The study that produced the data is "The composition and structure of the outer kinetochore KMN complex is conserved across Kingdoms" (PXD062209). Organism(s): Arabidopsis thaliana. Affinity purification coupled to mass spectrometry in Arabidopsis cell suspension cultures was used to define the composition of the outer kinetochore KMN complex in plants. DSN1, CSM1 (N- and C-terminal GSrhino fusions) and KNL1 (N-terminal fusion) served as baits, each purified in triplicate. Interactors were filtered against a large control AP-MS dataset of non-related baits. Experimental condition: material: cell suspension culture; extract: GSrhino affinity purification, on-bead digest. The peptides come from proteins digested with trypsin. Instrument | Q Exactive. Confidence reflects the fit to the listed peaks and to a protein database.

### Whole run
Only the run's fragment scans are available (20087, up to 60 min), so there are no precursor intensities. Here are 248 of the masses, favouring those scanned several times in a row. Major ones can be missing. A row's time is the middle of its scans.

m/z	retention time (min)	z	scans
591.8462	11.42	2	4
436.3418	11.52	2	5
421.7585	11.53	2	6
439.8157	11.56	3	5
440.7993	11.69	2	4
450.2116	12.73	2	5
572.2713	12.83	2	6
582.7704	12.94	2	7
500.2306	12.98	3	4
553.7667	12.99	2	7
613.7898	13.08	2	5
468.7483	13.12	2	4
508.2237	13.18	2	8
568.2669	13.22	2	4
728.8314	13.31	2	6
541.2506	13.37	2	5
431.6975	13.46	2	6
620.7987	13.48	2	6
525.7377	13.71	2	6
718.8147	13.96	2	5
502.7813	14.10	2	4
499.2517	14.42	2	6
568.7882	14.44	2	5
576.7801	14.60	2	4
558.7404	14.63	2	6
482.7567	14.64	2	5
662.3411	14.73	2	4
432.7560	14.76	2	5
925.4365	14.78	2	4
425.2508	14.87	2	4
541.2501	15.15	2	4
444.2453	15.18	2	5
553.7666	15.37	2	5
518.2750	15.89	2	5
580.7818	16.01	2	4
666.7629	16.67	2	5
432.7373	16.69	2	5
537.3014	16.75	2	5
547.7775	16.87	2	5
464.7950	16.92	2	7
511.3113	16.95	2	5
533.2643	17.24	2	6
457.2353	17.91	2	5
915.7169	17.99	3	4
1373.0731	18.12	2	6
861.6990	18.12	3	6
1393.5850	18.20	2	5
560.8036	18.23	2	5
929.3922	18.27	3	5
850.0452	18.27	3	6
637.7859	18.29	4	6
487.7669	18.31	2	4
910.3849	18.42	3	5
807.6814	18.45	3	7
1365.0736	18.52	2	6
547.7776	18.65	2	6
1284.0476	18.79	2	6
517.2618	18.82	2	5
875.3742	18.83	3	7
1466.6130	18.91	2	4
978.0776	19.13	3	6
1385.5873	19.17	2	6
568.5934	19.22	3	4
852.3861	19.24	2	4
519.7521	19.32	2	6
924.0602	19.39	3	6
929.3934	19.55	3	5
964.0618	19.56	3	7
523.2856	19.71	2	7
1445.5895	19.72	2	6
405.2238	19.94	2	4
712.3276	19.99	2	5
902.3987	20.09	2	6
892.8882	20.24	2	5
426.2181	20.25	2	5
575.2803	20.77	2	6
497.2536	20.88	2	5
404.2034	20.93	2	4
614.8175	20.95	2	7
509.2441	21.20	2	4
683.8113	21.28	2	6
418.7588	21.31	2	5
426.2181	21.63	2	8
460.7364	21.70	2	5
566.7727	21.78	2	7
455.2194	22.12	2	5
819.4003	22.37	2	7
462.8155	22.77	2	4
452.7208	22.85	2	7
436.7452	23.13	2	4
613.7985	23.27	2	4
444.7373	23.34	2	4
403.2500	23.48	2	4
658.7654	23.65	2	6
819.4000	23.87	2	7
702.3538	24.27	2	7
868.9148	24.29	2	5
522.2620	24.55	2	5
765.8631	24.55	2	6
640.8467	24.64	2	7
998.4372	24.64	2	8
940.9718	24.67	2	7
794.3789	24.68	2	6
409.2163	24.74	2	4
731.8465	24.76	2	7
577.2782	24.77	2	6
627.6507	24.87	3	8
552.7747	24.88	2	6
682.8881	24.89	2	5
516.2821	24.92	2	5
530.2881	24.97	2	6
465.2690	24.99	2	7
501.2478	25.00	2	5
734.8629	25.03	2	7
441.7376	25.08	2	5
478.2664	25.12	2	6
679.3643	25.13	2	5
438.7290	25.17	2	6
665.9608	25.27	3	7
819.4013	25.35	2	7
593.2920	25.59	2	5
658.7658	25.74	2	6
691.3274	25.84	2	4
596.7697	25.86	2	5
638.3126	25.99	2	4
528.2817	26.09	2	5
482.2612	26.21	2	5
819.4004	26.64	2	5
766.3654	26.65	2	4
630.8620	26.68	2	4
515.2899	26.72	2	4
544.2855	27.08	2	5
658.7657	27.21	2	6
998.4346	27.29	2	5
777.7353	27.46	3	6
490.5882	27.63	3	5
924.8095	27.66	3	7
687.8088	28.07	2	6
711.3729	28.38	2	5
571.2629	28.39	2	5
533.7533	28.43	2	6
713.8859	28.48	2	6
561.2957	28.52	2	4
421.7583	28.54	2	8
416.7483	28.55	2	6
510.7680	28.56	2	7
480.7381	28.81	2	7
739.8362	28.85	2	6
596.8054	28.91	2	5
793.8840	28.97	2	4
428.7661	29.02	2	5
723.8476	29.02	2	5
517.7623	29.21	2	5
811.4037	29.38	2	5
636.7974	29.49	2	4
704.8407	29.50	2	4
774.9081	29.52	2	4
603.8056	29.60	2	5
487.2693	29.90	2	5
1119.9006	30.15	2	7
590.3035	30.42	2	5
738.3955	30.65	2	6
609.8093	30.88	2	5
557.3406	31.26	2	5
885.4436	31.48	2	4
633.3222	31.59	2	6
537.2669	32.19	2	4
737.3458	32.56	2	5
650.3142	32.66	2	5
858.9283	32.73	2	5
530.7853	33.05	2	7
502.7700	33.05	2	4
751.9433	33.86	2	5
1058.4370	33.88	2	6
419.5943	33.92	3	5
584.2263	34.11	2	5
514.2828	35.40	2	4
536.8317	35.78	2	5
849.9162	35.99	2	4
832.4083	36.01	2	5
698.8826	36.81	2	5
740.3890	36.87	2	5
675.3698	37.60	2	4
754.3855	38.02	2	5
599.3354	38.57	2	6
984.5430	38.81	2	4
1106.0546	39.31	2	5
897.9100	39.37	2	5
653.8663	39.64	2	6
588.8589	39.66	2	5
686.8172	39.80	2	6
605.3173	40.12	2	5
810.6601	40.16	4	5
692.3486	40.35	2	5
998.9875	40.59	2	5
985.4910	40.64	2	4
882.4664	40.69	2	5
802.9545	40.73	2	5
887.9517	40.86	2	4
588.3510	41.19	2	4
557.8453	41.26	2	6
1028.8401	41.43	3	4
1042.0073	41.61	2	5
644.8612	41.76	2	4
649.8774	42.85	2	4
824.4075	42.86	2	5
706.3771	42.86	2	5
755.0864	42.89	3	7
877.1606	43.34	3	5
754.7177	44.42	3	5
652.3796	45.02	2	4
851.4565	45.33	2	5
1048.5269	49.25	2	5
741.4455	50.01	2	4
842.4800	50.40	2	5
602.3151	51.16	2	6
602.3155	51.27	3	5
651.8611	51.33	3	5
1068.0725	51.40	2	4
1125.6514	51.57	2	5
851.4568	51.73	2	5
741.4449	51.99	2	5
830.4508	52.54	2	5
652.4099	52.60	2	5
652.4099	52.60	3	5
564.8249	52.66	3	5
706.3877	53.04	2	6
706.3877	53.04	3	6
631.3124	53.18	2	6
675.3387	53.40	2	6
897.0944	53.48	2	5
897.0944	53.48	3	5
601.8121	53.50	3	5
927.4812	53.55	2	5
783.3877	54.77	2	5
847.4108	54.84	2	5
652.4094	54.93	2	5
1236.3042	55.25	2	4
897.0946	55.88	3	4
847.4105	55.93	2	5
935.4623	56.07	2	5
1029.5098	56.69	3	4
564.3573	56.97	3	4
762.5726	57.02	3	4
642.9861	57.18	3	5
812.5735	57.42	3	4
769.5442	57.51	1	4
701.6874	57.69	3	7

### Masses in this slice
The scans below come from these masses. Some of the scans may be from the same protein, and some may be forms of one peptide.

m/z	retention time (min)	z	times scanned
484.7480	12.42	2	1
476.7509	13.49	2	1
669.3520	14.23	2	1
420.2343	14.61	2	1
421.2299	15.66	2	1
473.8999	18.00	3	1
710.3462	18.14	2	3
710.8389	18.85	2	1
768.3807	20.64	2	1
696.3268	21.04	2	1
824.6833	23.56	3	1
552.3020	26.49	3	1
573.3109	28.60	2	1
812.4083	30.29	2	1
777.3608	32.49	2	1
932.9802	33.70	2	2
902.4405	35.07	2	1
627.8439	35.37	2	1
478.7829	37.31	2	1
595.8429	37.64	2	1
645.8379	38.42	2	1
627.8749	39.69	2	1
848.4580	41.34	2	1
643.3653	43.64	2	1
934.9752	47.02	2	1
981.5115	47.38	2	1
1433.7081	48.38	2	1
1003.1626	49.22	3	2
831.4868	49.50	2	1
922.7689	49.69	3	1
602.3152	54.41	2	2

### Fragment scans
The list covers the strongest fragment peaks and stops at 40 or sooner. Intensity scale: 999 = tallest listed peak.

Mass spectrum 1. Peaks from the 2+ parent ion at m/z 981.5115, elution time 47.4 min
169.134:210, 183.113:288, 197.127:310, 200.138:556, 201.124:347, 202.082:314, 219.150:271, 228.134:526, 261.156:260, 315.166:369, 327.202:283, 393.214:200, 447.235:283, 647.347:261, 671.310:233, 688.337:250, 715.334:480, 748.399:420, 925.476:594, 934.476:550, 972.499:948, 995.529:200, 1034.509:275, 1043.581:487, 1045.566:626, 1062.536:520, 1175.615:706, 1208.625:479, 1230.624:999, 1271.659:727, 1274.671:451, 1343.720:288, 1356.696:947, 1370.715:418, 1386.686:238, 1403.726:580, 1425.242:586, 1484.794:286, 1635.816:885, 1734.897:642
Peptide: QVVTMEVIQWTSLWNK (prob. 0.98)
From: 26S proteasome non-ATPase regulatory subunit 12 homolog A (RPN5A, Q9FIB6)
Peak identities:
183.11  int VT-H2O
200.14  a2
201.12  int VT
228.13  b2
261.16  y2
327.20  b3
447.24  y3
647.35  y5
671.31  b6-NH3
688.34  b6
748.40  y6
934.48  y7
972.50  p-H2O^2+
1062.54  y8
1175.62  y9
1274.67  y10
1386.69  y11-NH3
1403.73  y11
1635.82  y13
1734.90  y14

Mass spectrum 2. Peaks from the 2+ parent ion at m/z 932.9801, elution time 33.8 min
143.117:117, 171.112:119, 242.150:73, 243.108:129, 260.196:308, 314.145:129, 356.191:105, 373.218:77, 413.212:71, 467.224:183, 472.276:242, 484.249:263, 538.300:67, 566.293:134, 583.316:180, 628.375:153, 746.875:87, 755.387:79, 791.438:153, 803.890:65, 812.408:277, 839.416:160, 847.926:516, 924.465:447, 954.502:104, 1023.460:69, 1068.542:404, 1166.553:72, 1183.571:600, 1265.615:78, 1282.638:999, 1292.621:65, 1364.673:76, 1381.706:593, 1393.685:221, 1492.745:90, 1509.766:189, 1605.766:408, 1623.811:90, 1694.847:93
Peptide: AVANQVVDNYYRPDLK (prob. 0.99)
From: Large ribosomal subunit protein eL28z (RPL28A, O82204)
Peak identities:
143.12  a2
171.11  b2
242.15  b3
243.11  int NQ
260.20  y2
314.15  int ANQ
356.19  b4
413.21  int VANQ
467.22  b5-NH3
472.28  y4
484.25  b5
566.29  b6-NH3
583.32  b6
628.38  y5
746.88  y12-NH3^2+
755.39  y12^2+
791.44  y6
803.89  y13-NH3^2+
812.41  y13^2+
839.42  y14-NH3^2+
847.93  y14^2+
924.47  p-NH3^2+
954.50  y7
1068.54  y8
1166.55  y9-NH3
1183.57  y9
1265.62  y10-NH3
1282.64  y10
1364.67  y11-NH3
1381.71  y11
1393.69  b12
1492.75  y12-NH3
1509.77  y12
1605.77  b14
1623.81  y13
1694.85  y14

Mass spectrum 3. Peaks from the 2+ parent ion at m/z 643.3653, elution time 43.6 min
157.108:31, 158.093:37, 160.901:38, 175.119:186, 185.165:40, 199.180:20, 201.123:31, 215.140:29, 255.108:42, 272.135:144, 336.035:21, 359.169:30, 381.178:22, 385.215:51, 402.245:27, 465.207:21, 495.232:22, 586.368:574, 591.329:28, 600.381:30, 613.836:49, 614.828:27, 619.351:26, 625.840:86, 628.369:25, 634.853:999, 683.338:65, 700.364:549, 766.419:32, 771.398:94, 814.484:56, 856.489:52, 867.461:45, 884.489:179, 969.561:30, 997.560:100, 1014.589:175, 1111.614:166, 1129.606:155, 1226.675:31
Peptide: RDSLIDALLNR (prob. 0.99)
From: Trihelix transcription factor GT-3a (GT-3A, Q9SDW0)
Peak identities:
157.11  y1-H2O
158.09  y1-NH3
175.12  y1
201.12  int SL
255.11  b2-NH3
272.14  b2
359.17  b3
385.22  y3-NH3
402.25  y3
586.37  y5
634.85  p-NH3^2+
683.34  b6-NH3
700.36  b6
771.40  b7
814.48  y7
856.49  a8
867.46  b8-NH3
884.49  b8
997.56  b9
1014.59  y9
1111.61  b10
1129.61  y10

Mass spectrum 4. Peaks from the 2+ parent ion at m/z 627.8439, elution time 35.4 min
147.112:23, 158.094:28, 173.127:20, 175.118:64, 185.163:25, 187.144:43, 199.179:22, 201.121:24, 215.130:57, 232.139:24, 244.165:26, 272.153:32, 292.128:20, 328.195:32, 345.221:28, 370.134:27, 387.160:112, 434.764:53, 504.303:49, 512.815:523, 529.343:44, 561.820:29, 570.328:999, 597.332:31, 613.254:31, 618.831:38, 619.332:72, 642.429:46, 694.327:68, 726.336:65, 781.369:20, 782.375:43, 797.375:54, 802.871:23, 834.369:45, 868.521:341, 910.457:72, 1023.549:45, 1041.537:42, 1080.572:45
Peptide: DDRPEIAILGR (prob. 0.99)
From: GTP-binding protein At2g22870 (EMB2001, O81004)
Peak identities:
158.09  y1-NH3
175.12  y1
232.14  y2
328.20  y3-NH3
345.22  y3
370.13  b3-NH3
387.16  b3
434.76  y8^2+
504.30  y9-NH3^2+
512.82  y9^2+
529.34  y5
561.82  y10-NH3^2+
570.33  y10^2+
613.25  b5
618.83  p-H2O^2+
619.33  p-NH3^2+
642.43  y6
726.34  b6
797.38  b7
868.52  y8
910.46  b8
1023.55  b9
1080.57  b10

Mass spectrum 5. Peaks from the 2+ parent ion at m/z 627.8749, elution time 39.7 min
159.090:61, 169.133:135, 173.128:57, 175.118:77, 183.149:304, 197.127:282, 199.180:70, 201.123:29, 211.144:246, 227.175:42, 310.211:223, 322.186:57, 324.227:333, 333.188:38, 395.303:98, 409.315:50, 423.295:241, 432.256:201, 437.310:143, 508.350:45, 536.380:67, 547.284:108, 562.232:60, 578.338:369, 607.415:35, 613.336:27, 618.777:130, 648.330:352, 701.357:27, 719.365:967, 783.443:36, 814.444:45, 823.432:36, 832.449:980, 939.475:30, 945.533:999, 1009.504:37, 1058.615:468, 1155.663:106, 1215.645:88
Peptide: VPILLATDVASR (prob. 0.99)
From: DEAD-box ATP-dependent RNA helicase 36 (RH36, Q9SA27)
Peak identities:
169.13  a2
175.12  y1
183.15  int PI-CO
197.13  b2
199.18  int IL-CO
211.14  int PI
227.18  int IL
310.21  b3
324.23  int PIL
333.19  y3
395.30  a4
423.30  b4
432.26  y4
437.31  int PILL
508.35  int PILLA
536.38  b5
547.28  y5
578.34  y11^2+
607.42  b6
648.33  y6
701.36  y7-H2O
719.37  y7
814.44  y8-H2O
832.45  y8
945.53  y9
1058.62  y10
1155.66  y11

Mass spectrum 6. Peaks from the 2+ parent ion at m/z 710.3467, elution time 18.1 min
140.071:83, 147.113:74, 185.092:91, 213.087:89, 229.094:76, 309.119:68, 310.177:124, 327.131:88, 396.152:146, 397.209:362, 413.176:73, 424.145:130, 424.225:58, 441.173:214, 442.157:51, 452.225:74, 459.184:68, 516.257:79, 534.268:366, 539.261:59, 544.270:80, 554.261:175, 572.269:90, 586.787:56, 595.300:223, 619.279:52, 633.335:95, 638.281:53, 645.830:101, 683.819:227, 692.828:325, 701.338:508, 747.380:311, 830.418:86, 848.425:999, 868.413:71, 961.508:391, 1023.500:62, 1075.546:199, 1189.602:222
Peptide: ETNNLTNVHSYK (prob. 0.99)
From: Large ribosomal subunit protein eL28z (RPL28A, O82204)
Peak identities:
147.11  y1
213.09  b2-H2O
229.09  int NN
310.18  y2
327.13  b3-H2O
397.21  y3
441.17  b4-H2O
442.16  b4-NH3
452.23  int TNVH
459.18  b4
516.26  y4-H2O
534.27  y4
544.27  a5
554.26  b5-H2O
572.27  b5
586.79  y10-NH3^2+
595.30  y10^2+
633.34  y5
645.83  y11^2+
701.34  p-H2O^2+
747.38  y6
830.42  y7-H2O
848.43  y7
868.41  b8-H2O
961.51  y8
1023.50  b9
1075.55  y9
1189.60  y10

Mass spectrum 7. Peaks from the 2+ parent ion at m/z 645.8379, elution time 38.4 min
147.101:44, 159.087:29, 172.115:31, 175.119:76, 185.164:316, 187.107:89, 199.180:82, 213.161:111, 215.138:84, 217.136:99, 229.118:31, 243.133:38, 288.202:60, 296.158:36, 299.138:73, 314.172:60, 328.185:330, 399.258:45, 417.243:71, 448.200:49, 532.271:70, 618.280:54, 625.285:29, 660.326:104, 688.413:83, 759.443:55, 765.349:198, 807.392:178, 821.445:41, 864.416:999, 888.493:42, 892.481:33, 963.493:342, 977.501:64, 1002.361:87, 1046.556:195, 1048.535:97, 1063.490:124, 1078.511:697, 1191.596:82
Peptide: VLDVGFQDELR (prob. 0.99)
From: DEAD-box ATP-dependent RNA helicase 36 (RH36, Q9SA27)
Peak identities:
175.12  y1
185.16  a2
213.16  b2
215.14  int EL-CO
229.12  int LD
243.13  int EL
288.20  y2
328.19  b3
417.24  y3
532.27  y4
660.33  y5
807.39  y6
864.42  y7
963.49  y8
1078.51  y9
1191.60  y10

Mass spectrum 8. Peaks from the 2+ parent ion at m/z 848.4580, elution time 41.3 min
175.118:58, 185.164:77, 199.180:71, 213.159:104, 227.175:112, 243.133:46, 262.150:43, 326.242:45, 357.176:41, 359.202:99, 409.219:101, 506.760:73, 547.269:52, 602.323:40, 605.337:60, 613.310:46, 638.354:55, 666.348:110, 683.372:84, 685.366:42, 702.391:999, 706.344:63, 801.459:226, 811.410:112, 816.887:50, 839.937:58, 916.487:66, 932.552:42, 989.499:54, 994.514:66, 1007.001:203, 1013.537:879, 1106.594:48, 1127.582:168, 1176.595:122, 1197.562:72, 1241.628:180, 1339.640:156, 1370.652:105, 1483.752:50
Peptide: VLLENNPDVPPVFSR (prob. 0.99)
From: DEAD-box ATP-dependent RNA helicase 36 (RH36, Q9SA27)
Peak identities:
175.12  y1
185.16  a2
199.18  int LL-CO
213.16  b2
227.18  int LL
243.13  int LE
262.15  y2
326.24  b3
357.18  int LEN
409.22  y3
605.34  y5
666.35  b6-NH3
683.37  b6
685.37  y6-NH3
702.39  y6
801.46  y7
839.94  p-NH3^2+
916.49  y8
994.51  b9
1013.54  y9
1127.58  y10
1241.63  y11
1483.75  y13

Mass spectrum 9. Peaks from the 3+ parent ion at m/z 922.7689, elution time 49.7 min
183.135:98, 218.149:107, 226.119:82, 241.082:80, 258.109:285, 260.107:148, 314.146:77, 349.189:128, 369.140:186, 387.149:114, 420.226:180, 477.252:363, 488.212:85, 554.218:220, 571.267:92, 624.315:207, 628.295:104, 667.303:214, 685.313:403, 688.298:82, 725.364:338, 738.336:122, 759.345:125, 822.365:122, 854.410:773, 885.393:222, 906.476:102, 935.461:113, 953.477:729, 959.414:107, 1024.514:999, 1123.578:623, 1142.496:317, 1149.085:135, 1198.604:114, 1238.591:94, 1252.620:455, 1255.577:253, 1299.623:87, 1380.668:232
Peptide: EEQGQIAEAADLMQEVAVETFGAMAK (prob. 0.99)
From: 26S proteasome non-ATPase regulatory subunit 12 homolog A (RPN5A, Q9FIB6)
Peak identities:
218.15  y2
241.08  b2-H2O
258.11  int EQ
260.11  int MQ
314.15  int QGQ
349.19  y3
369.14  b3-H2O
387.15  b3
420.23  y4
477.25  y5
554.22  b5-H2O
624.32  y6
667.30  b6-H2O
685.31  b6
725.36  y7
738.34  b7-H2O
854.41  y8
885.39  b8
935.46  y9-H2O
953.48  y9
1024.51  y10
1123.58  y11
1142.50  b11
1252.62  y12
1255.58  b12
1380.67  y13

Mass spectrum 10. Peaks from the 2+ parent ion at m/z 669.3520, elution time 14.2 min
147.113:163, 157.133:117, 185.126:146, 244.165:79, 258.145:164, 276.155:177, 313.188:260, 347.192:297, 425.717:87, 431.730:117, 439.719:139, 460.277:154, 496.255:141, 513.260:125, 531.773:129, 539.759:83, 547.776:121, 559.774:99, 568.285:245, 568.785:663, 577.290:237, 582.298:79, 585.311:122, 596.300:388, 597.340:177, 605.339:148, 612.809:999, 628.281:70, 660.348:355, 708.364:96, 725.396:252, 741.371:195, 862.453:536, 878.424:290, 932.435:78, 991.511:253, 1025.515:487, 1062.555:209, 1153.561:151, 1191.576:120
Peptide: IAQYHQHLAEK (prob. 0.99)
From: ABC transporter F family member 1 (ABCF1, Q9FJH6)
Peak identities:
147.11  y1
157.13  a2
185.13  b2
258.15  y2-H2O
276.16  y2
313.19  b3
347.19  y3
431.73  y7^2+
439.72  b7^2+
460.28  y4
496.26  b8^2+
513.26  y8^2+
531.77  b9^2+
568.29  y9-H2O^2+
568.79  y9-NH3^2+
577.29  y9^2+
596.30  b10^2+
597.34  y5
612.81  y10^2+
660.35  p-H2O^2+
708.36  y6-NH3
725.40  y6
741.37  b6
862.45  y7
878.42  b7
991.51  b8
1025.52  y8
1062.56  b9
1153.56  y9
1191.58  b10

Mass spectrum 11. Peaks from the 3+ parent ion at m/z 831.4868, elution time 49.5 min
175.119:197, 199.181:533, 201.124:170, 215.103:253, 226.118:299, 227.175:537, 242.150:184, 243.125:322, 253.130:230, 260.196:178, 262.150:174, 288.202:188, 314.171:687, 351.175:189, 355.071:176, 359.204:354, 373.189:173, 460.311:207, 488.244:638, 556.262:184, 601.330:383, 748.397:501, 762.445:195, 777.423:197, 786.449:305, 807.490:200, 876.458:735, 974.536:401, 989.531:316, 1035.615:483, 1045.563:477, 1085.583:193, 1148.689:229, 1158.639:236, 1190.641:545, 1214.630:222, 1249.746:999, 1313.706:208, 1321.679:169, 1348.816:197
Peptide: no peptide assigned

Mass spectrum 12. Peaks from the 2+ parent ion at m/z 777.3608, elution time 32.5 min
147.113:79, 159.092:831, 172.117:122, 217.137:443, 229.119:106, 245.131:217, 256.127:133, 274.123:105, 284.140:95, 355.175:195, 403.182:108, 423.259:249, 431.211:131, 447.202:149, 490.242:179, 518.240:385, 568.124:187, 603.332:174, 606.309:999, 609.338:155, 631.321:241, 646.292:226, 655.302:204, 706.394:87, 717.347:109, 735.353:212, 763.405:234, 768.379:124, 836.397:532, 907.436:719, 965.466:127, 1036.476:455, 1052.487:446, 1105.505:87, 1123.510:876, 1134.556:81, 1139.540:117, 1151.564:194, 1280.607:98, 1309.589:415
Peptide: MLWSEATEPSTSSK (prob. 0.99)
From: Trihelix transcription factor GT-3a (GT-3A, Q9SDW0)
Peak identities:
147.11  y1
159.09  imm. W
217.14  a2
245.13  b2
431.21  b3
518.24  b4
606.31  y6
646.29  y12-H2O^2+
655.30  y12^2+
717.35  y7-H2O
735.35  y7
836.40  y8
907.44  y9
1036.48  y10
1105.51  y11-H2O
1123.51  y11
1309.59  y12

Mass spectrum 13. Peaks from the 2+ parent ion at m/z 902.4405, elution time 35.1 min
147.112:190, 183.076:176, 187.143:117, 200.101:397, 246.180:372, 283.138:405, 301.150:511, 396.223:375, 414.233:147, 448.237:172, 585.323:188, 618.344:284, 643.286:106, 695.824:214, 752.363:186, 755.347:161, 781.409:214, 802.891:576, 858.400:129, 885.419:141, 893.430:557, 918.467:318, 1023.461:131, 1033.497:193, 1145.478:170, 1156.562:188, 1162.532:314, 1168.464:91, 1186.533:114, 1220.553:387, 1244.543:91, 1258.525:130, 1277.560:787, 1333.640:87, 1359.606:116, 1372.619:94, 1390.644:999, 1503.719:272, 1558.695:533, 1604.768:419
Peptide: AQTILDEDHYGLSDVK (prob. 0.99)
From: Lon protease homolog 1, mitochondrial (LON1, P93655)
Peak identities:
147.11  y1
183.08  b2-NH3
200.10  b2
246.18  y2
283.14  b3-H2O
301.15  b3
396.22  b4-H2O
414.23  b4
448.24  y4
618.34  y6
695.82  y12^2+
752.36  y13^2+
781.41  y7
802.89  y14^2+
858.40  y15-NH3^2+
893.43  p-H2O^2+
918.47  y8
1023.46  b9
1033.50  y9
1162.53  y10
1186.53  b10
1277.56  y11
1372.62  y12-H2O
1390.64  y12
1503.72  y13
1558.70  b14
1604.77  y14

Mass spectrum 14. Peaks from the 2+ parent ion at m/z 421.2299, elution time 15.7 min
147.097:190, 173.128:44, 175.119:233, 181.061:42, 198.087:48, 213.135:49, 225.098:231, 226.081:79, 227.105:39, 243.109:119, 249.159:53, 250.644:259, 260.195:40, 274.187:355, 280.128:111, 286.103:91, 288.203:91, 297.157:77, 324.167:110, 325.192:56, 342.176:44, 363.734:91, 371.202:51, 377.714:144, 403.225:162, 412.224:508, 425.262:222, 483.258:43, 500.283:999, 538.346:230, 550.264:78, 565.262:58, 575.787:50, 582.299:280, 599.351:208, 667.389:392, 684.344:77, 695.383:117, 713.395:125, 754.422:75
Peptide: QNVPEVR (prob. 0.99)
From: Bms1-type G domain-containing protein (AXX17_At1g06360, A0A178WK84)
Peak identities:
175.12  y1
225.10  b2-H2O
226.08  b2-NH3
243.11  b2
250.64  y4^2+
274.19  y2
324.17  b3-H2O
342.18  b3
403.23  y3
412.22  p-H2O^2+
483.26  y4-NH3
500.28  y4
550.26  b5-H2O
599.35  y5
695.38  y6-H2O
713.40  y6

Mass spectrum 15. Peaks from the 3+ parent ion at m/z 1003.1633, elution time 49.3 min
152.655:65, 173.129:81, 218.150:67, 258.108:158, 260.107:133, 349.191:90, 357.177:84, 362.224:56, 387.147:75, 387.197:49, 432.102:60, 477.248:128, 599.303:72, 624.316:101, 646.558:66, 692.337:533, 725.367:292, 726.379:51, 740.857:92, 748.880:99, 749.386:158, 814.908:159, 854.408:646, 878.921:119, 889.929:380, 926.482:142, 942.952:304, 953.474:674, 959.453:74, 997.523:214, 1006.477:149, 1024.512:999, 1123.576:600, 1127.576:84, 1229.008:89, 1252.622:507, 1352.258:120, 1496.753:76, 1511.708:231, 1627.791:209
Compared with scan 9, the neutral mass is about 241.18 Da heavier. The peaks in common include that scan's y5, y6, y7, y8, y9, y10, y11 and y12. Shifted by that mass: that scan's b6 to 926.48 (b8 here), b12 to 1496.75 (b14 here).
Peptide: IKEEQGQIAEAADLMQEVAVETFGAMAK (prob. 0.99)
From: 26S proteasome non-ATPase regulatory subunit 12 homolog A (RPN5A, Q9FIB6)
Peak identities:
218.15  y2
258.11  int EQ
260.11  int MQ
349.19  y3
357.18  int QEV
387.15  int EEQ
477.25  y5
599.30  b11^2+
624.32  y6
692.34  b13^2+
725.37  y7
748.88  b14^2+
749.39  b14^2+ M+1
854.41  y8
926.48  b8
942.95  b17^2+
953.47  y9
997.52  b9
1024.51  y10
1123.58  y11
1252.62  y12
1496.75  b14
1511.71  y14
1627.79  b15

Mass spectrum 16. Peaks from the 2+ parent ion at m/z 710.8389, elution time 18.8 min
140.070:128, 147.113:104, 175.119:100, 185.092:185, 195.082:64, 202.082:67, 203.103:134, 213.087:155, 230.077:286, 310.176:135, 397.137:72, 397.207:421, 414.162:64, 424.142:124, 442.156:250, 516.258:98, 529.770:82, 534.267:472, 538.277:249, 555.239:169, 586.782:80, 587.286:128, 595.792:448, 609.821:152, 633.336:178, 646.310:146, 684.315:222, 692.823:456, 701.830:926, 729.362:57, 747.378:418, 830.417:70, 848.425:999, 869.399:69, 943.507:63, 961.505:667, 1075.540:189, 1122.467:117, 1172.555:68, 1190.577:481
Compared with scan 6, this peptide measures about 0.98 Da heavier. Recurring here: scan 6's y2, y3, y4, y5, y6, y7, y8 and y9. Shifted by that mass, divided by the ion's charge: that scan's y10 to 1190.58, y10^2+ to 595.79, y11^2+ to 646.31.
Peptide: ETN[Deamidated]NLTNVHSYK (prob. 0.99)
From: Large ribosomal subunit protein eL28z (RPL28A, O82204)
Peak identities:
147.11  y1
202.08  int N[Deamidated]N-CO
203.10  a2
213.09  b2-H2O
230.08  int N[Deamidated]N
310.18  y2
397.21  y3
442.16  b4-H2O
516.26  y4-H2O
529.77  y9-NH3^2+
534.27  y4
538.28  y9^2+
555.24  b5-H2O
586.78  y10-H2O^2+
587.29  y10-NH3^2+
595.79  y10^2+
633.34  y5
646.31  y11^2+
701.83  p-H2O^2+
729.36  y6-H2O
747.38  y6
830.42  y7-H2O
848.43  y7
869.40  b8-H2O
943.51  y8-H2O
961.51  y8
1075.54  y9
1172.56  y10-H2O
1190.58  y10

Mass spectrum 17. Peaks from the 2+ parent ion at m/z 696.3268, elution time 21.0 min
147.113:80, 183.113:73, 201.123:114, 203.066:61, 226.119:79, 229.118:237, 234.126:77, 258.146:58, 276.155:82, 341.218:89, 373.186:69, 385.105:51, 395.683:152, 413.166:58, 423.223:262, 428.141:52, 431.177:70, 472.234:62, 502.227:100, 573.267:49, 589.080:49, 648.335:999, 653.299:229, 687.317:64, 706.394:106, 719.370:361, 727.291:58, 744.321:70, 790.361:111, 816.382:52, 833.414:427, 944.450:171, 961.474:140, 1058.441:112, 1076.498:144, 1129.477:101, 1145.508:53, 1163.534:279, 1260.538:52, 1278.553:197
Peptide: LDSDQNAPQFEK (prob. 0.99)
From: a variant or close relative of DEAD-box ATP-dependent RNA helicase 36 (RH36, Q9SA27)
Peak identities:
147.11  y1
201.12  a2
203.07  int DS
226.12  int PQ
229.12  b2
258.15  y2-H2O
276.16  y2
373.19  int PQF
413.17  b4-H2O
423.22  y3
431.18  b4
472.23  y8-H2O^2+
502.23  int PQFE
573.27  y10-H2O^2+
648.34  y5
687.32  p-H2O^2+
719.37  y6
727.29  b7-NH3
744.32  b7
816.38  y7-NH3
833.41  y7
944.45  y8-NH3
961.47  y8
1076.50  y9
1163.53  y10
1260.54  y11-H2O
1278.55  y11

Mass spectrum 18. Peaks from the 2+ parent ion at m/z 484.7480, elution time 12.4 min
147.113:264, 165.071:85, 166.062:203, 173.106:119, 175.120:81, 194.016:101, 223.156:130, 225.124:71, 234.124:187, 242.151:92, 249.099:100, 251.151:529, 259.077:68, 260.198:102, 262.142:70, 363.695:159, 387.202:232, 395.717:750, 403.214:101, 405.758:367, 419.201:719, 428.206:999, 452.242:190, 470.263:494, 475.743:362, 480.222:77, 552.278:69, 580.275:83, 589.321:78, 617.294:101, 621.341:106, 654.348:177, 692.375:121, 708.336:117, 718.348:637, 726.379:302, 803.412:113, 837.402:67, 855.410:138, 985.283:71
Peptide: IHTM[Oxidation]PPEK (prob. 0.98)
From: Stearoyl-[acyl-carrier-protein] 9-desaturase 6, chloroplastic (S-ACP-DES6, Q84VY3)
Peak identities:
147.11  y1
223.16  a2
251.15  b2
419.20  y7-H2O^2+
428.21  y7^2+
470.26  y4
475.74  p-H2O^2+
617.29  y5
654.35  y6-CH4SO
718.35  y6
837.40  y7-H2O
855.41  y7

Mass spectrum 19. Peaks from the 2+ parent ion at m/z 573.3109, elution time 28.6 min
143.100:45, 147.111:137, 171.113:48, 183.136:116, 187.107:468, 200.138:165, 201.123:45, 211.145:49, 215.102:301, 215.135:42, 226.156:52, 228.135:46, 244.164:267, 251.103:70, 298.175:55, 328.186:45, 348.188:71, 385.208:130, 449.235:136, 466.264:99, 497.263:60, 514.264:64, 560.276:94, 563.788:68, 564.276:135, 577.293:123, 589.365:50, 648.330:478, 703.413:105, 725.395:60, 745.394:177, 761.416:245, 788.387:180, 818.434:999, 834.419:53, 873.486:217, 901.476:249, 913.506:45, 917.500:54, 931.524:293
Peptide: DVLGLAQTGSGK (prob. 0.70) or DVIGLAQTGSGK (prob. 0.30)
The sequence fits with Ile and with Leu.
From: DEAD-box ATP-dependent RNA helicase 36 (RH36, Q9SA27) (or a close relative)
Peak identities under the best match:
147.11  y1
171.11  int LG
187.11  a2
215.10  b2
328.19  b3
348.19  y4
385.21  b4
449.24  y5
466.26  y10^2+
577.29  y6
648.33  y7
761.42  y8
818.43  y9
913.51  y10-H2O
931.52  y10

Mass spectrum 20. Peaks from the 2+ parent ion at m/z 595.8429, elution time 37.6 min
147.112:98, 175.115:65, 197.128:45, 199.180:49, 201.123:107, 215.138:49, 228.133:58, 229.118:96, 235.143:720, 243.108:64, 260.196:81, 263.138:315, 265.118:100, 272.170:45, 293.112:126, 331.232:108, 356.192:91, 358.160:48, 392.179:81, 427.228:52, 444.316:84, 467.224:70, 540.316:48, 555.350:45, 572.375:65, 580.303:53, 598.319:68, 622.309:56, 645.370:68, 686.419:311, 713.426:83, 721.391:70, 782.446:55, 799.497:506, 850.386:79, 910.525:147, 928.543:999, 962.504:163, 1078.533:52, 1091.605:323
Peptide: VYELNQLALK (prob. 0.99)
From: AT3g56990/F24I3_70 (EDA7, Q9M1J9)
Peak identities:
147.11  y1
228.13  int LN
235.14  a2
243.11  int NQ
260.20  y2
263.14  b2
265.12  int YE-CO
293.11  int YE
331.23  y3
356.19  int LNQ
392.18  b3
427.23  int NQLA
444.32  y4
555.35  y5-NH3
572.38  y5
686.42  y6
799.50  y7
910.53  y8-H2O
928.54  y8
1091.61  y9

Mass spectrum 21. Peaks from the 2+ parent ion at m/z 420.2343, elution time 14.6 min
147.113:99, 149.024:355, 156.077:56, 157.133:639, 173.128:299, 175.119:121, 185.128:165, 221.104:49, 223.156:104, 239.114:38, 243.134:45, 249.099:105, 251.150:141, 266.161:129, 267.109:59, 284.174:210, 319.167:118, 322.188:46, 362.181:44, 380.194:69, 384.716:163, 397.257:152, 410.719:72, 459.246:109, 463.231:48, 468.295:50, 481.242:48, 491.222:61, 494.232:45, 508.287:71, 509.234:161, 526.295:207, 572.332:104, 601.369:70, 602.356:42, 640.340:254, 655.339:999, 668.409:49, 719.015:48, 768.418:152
Peptide: ALEELHK (prob. 0.98)
From: N-terminal acetyltransferase A complex auxiliary subunit NAA15 (NAA15, Q8VZM1)
Peak identities:
147.11  y1
157.13  a2
185.13  b2
223.16  int LH-CO
243.13  int LE
251.15  int LH
266.16  y2-H2O
284.17  y2
319.17  y5-H2O^2+
362.18  int ELH-H2O
380.19  int ELH
384.72  y6^2+
397.26  y3
508.29  y4-H2O
509.23  int EELH
526.30  y4
655.34  y5
768.42  y6

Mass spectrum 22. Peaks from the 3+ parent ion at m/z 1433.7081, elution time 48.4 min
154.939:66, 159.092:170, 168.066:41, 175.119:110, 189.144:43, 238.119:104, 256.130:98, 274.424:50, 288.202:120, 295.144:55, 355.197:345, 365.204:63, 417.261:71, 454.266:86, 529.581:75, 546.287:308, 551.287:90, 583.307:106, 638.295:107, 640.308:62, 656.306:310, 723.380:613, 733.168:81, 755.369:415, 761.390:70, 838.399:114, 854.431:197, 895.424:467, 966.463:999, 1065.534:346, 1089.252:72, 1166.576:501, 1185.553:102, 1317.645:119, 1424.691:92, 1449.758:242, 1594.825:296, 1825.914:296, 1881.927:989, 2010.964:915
Peptide: no reliable match

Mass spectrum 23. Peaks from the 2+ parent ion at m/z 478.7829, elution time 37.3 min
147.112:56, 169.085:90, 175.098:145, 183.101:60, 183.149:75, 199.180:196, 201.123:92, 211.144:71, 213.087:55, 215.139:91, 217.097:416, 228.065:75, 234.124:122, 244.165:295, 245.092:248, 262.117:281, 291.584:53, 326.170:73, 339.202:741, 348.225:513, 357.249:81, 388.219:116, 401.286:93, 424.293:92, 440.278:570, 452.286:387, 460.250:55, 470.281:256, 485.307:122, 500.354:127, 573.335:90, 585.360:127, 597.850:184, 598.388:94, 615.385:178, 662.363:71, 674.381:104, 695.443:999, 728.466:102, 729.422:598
Peptide: FNPLQIPK (prob. 0.99)
From: Bms1-type G domain-containing protein (AXX17_At1g06360, A0A178WK84)
Peak identities:
147.11  y1
234.12  a2
244.17  y2
245.09  b2-NH3
262.12  b2
339.20  int PLQ
348.23  y6^2+
357.25  y3
452.29  int PLQI
485.31  y4
598.39  y5
695.44  y6

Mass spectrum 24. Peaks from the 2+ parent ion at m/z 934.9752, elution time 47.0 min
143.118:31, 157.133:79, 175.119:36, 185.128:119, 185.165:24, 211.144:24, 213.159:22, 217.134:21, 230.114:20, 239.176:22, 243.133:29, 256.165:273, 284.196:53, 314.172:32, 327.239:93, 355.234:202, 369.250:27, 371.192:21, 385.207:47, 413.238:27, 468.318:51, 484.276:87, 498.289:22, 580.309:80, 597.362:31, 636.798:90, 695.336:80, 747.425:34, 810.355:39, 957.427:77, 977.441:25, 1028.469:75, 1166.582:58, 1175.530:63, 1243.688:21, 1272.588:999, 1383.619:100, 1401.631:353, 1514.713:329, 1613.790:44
Peptide: ALAVIEPFAFDDYLER (prob. 0.99)
From: AT3g56990/F24I3_70 (EDA7, Q9M1J9)
Peak identities:
157.13  a2
175.12  y1
185.13  b2
185.17  int VI-CO
213.16  int VI
243.13  int IE
256.17  b3
284.20  int LAV
327.24  a4
355.23  b4
413.24  int AVIE
468.32  b5
580.31  y4
597.36  b6
636.80  y10^2+
695.34  y5
810.36  y6
957.43  y7
1028.47  y8
1175.53  y9
1272.59  y10
1383.62  y11-H2O
1401.63  y11
1514.71  y12
1613.79  y13

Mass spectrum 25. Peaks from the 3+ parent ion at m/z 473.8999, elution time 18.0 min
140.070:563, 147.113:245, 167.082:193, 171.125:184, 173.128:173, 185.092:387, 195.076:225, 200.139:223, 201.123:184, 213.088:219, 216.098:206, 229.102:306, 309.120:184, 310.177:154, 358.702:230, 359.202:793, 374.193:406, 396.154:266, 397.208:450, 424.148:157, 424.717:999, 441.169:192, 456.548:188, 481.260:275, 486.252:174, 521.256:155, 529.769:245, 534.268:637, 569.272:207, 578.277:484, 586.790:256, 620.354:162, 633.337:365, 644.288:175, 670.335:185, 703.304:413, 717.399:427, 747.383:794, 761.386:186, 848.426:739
Same neutral mass as scan 6, in a different charge state and at about the same time. Shared peaks include scan 6's y1, y2, y3, y4, y5, y6 and y7.
Peptide: ETNNLTNVHSYK (prob. 0.99)
From: Large ribosomal subunit protein eL28z (RPL28A, O82204)
Peak identities:
147.11  y1
213.09  b2-H2O
216.10  int TN
310.18  y2
374.19  y6^2+
397.21  y3
424.72  y7^2+
441.17  b4-H2O
481.26  y8^2+
529.77  y9-NH3^2+
534.27  y4
586.79  y10-NH3^2+
633.34  y5
747.38  y6
848.43  y7

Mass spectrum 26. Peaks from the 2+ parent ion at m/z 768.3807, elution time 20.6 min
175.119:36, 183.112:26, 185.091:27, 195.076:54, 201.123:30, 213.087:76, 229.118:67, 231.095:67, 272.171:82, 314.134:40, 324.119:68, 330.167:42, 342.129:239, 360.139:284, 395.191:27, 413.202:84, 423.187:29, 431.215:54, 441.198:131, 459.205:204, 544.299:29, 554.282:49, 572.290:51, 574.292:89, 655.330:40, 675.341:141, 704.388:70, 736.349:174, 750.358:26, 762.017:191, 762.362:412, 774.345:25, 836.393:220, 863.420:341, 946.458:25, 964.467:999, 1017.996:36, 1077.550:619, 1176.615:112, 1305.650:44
Peptide: ETEVITTSTSTNPR (prob. 0.99)
From: Trihelix transcription factor GT-3a (GT-3A, Q9SDW0)
Peak identities:
175.12  y1
201.12  int EV-CO
213.09  b2-H2O
229.12  int EV
231.10  b2
272.17  y2
330.17  int TEV
342.13  b3-H2O
360.14  b3
431.22  a4
441.20  b4-H2O
459.21  b4
544.30  a5
554.28  b5-H2O
572.29  b5
574.29  y5
655.33  b6-H2O
675.34  y6
762.36  y7
863.42  y8
946.46  y9-H2O
964.47  y9
1077.55  y10
1176.62  y11
1305.65  y12

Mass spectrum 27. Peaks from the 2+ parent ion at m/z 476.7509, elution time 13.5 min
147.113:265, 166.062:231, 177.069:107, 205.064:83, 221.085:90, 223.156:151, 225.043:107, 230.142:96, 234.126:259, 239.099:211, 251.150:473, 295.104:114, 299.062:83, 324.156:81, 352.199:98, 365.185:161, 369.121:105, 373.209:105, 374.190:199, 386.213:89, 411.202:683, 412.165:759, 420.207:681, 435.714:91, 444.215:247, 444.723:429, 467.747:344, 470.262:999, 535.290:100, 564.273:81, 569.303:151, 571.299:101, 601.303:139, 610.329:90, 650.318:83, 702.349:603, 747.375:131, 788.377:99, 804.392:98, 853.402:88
Relative to scan 18, this peptide measures about 15.99 Da lighter. Shared peaks include that scan's b2, y1 and y4. Shifted by that mass, divided by the ion's charge: scan 18's y5 to 601.30, y6 to 702.35, y7^2+ to 420.21.
Peptide: IHTMPPEK (prob. 0.99)
From: Stearoyl-[acyl-carrier-protein] 9-desaturase 6, chloroplastic (S-ACP-DES6, Q84VY3)
Peak identities:
147.11  y1
223.16  a2
251.15  b2
324.16  int PPE
352.20  b3
373.21  y3
411.20  y7-H2O^2+
420.21  y7^2+
467.75  p-H2O^2+
470.26  y4
601.30  y5
702.35  y6
788.38  b7-H2O

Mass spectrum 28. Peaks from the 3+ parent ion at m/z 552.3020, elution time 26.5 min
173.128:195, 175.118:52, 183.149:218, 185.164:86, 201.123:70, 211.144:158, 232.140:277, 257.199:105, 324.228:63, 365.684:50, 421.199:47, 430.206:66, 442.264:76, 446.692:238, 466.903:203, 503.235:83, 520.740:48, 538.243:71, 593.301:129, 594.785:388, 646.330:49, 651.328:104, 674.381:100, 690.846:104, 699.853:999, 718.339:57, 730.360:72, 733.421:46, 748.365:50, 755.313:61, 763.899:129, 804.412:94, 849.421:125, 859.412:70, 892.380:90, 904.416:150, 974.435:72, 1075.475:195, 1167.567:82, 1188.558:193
Peptide: KKPILTDEHFVDGR (prob. 0.99)
From: AT3g56990/F24I3_70 (EDA7, Q9M1J9)
Peak identities:
175.12  y1
183.15  int PI-CO
211.14  int PI
232.14  y2
257.20  b2
324.23  int PIL
365.68  y6^2+
421.20  y7-H2O^2+
430.21  y7^2+
466.90  y12^3+
538.24  y9^2+
593.30  y5
594.79  y10^2+
651.33  y11^2+
690.85  y12-H2O^2+
699.85  y12^2+
730.36  y6
763.90  y13^2+
859.41  y7
974.44  y8
1075.48  y9
1188.56  y10

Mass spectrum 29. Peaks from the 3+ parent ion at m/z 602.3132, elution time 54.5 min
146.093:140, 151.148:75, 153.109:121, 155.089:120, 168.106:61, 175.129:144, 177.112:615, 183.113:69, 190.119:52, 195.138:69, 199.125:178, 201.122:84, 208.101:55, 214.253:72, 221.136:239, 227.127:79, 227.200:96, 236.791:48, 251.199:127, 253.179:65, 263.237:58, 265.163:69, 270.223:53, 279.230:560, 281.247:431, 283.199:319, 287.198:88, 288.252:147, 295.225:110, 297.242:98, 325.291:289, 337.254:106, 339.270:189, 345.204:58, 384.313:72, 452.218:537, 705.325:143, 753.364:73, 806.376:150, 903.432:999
Peptide: no peptide assigned

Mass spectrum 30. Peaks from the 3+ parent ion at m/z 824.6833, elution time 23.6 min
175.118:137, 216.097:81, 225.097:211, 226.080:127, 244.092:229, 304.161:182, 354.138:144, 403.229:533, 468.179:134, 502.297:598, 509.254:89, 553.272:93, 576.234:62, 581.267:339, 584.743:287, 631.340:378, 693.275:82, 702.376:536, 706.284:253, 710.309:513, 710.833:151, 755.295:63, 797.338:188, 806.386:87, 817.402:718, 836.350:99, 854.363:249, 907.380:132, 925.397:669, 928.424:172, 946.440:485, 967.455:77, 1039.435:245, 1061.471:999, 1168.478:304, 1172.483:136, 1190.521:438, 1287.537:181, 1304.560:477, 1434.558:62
Peptide: SHENLESGANENEDEDAEVVER (prob. 0.99)
From: Bms1-type G domain-containing protein (AXX17_At1g06360, A0A178WK84)
Peak identities:
175.12  y1
216.10  int SGA
225.10  b2
226.08  b4-NH3^2+
244.09  int EN
304.16  y2
354.14  b3
403.23  y3
468.18  b4
502.30  y4
553.27  a5
576.23  b11-NH3^2+
581.27  b5
584.74  b11^2+
631.34  y5
693.28  b6-NH3
702.38  y6
706.28  b13^2+
710.31  b6
755.30  b14-NH3^2+
797.34  b7
817.40  y7
836.35  b8-H2O
854.36  b8
907.38  b9-H2O
925.40  b9
928.42  y8-H2O
946.44  y8
1039.44  b10
1061.47  y9
1168.48  b11
1190.52  y10
1287.54  y11-NH3
1304.56  y11

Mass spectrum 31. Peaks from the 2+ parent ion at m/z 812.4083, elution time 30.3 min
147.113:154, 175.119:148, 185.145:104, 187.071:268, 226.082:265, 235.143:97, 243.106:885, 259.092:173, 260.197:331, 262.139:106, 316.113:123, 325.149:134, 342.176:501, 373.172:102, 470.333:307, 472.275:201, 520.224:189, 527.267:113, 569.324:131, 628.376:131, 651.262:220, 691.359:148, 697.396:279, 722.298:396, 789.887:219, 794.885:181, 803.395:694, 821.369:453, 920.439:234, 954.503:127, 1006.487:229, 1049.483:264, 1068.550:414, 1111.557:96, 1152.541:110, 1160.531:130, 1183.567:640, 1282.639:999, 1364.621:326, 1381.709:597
Relative to scan 2, this peptide measures about 241.14 Da lighter. Shared peaks include that scan's y2, y4, y5, y7, y8, y9, y10 and y11. Moved by the same mass: that scan's b5 to 243.11 (b2 here), b6 to 342.18 (b3 here), b12 to 1152.54 (b9 here), b14 to 1364.62 (b11 here).
Peptide: NQVVDNYYRPDLK (prob. 0.99)
From: Large ribosomal subunit protein eL28z (RPL28A, O82204) (or a close relative)
Peak identities:
147.11  y1
226.08  b2-NH3
243.11  b2
260.20  y2
325.15  b3-NH3
342.18  b3
472.28  y4
628.38  y5
691.36  y11^2+
954.50  y7
1068.55  y8
1152.54  b9
1183.57  y9
1282.64  y10
1364.62  b11
1381.71  y11

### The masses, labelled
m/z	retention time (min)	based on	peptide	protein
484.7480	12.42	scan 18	IHTM[Oxidation]PPEK	S-ACP-DES6
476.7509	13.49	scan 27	IHTMPPEK	S-ACP-DES6
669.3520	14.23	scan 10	IAQYHQHLAEK	ABCF1
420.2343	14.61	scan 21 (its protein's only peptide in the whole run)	ALEELHK	NAA15 (rests on one peptide)
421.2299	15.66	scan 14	QNVPEVR	Bms1-type G domain-containing protein (A0A178WK84)
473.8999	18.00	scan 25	ETNNLTNVHSYK	RPL28A
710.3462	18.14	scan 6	ETNNLTNVHSYK	RPL28A
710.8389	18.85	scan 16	ETN[Deamidated]NLTNVHSYK	RPL28A
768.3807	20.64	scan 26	ETEVITTSTSTNPR	GT-3A
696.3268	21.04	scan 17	LDSDQNAPQFEK	a variant or close relative of RH36
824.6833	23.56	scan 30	SHENLESGANENEDEDAEVVER	Bms1-type G domain-containing protein (A0A178WK84)
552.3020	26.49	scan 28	KKPILTDEHFVDGR	EDA7
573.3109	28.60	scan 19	DVLGLAQTGSGK (I or L uncertain)	RH36 (or a close relative)
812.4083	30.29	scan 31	NQVVDNYYRPDLK	RPL28A (or a close relative)
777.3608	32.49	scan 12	MLWSEATEPSTSSK	GT-3A
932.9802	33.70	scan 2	AVANQVVDNYYRPDLK	RPL28A
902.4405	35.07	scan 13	AQTILDEDHYGLSDVK	LON1
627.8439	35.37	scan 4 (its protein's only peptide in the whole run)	DDRPEIAILGR	EMB2001 (rests on one peptide)
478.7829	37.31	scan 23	FNPLQIPK	Bms1-type G domain-containing protein (A0A178WK84)
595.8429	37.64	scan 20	VYELNQLALK	EDA7
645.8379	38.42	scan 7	VLDVGFQDELR	RH36
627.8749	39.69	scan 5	VPILLATDVASR	RH36
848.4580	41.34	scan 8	VLLENNPDVPPVFSR	RH36
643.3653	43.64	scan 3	RDSLIDALLNR	GT-3A
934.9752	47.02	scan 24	ALAVIEPFAFDDYLER	EDA7
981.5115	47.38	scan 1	QVVTMEVIQWTSLWNK	RPN5A
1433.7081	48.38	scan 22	no label	-
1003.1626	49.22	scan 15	IKEEQGQIAEAADLMQEVAVETFGAMAK	RPN5A
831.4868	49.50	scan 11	no label	-
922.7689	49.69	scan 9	EEQGQIAEAADLMQEVAVETFGAMAK	RPN5A
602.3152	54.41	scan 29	no label	-

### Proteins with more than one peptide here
- Scans 1, 9 and 15: 3 peptides of 26S proteasome non-ATPase regulatory subunit 12 homolog A (RPN5A, Q9FIB6). These scans cover residues 119-146 and 298-313 of its 442 residues.
- Scans 2, 6, 16, 25 and 31: 3 peptides of Large ribosomal subunit protein eL28z (RPL28A, O82204). These scans cover residues 36-47 and 100-115 of its 143 residues. 1 of the peptides could also come from a close relative.
- Scans 3, 12 and 26: 3 peptides of Trihelix transcription factor GT-3a (GT-3A, Q9SDW0). These scans cover residues 143-156, 192-205 and 299-309 of its 323 residues.
- Scans 5, 7, 8, 17 and 19: 5 peptides of DEAD-box ATP-dependent RNA helicase 36 (RH36, Q9SA27) or of its close relatives.
- Scans 14, 23 and 30: 3 peptides of Bms1-type G domain-containing protein (AXX17_At1g06360, A0A178WK84). These scans cover residues 110-116, 682-703 and 1063-1070 of its 1175 residues.
- Scans 20, 24 and 28: 3 peptides of AT3g56990/F24I3_70 (EDA7, Q9M1J9). These scans cover residues 85-94, 419-434 and 490-503 of its 711 residues.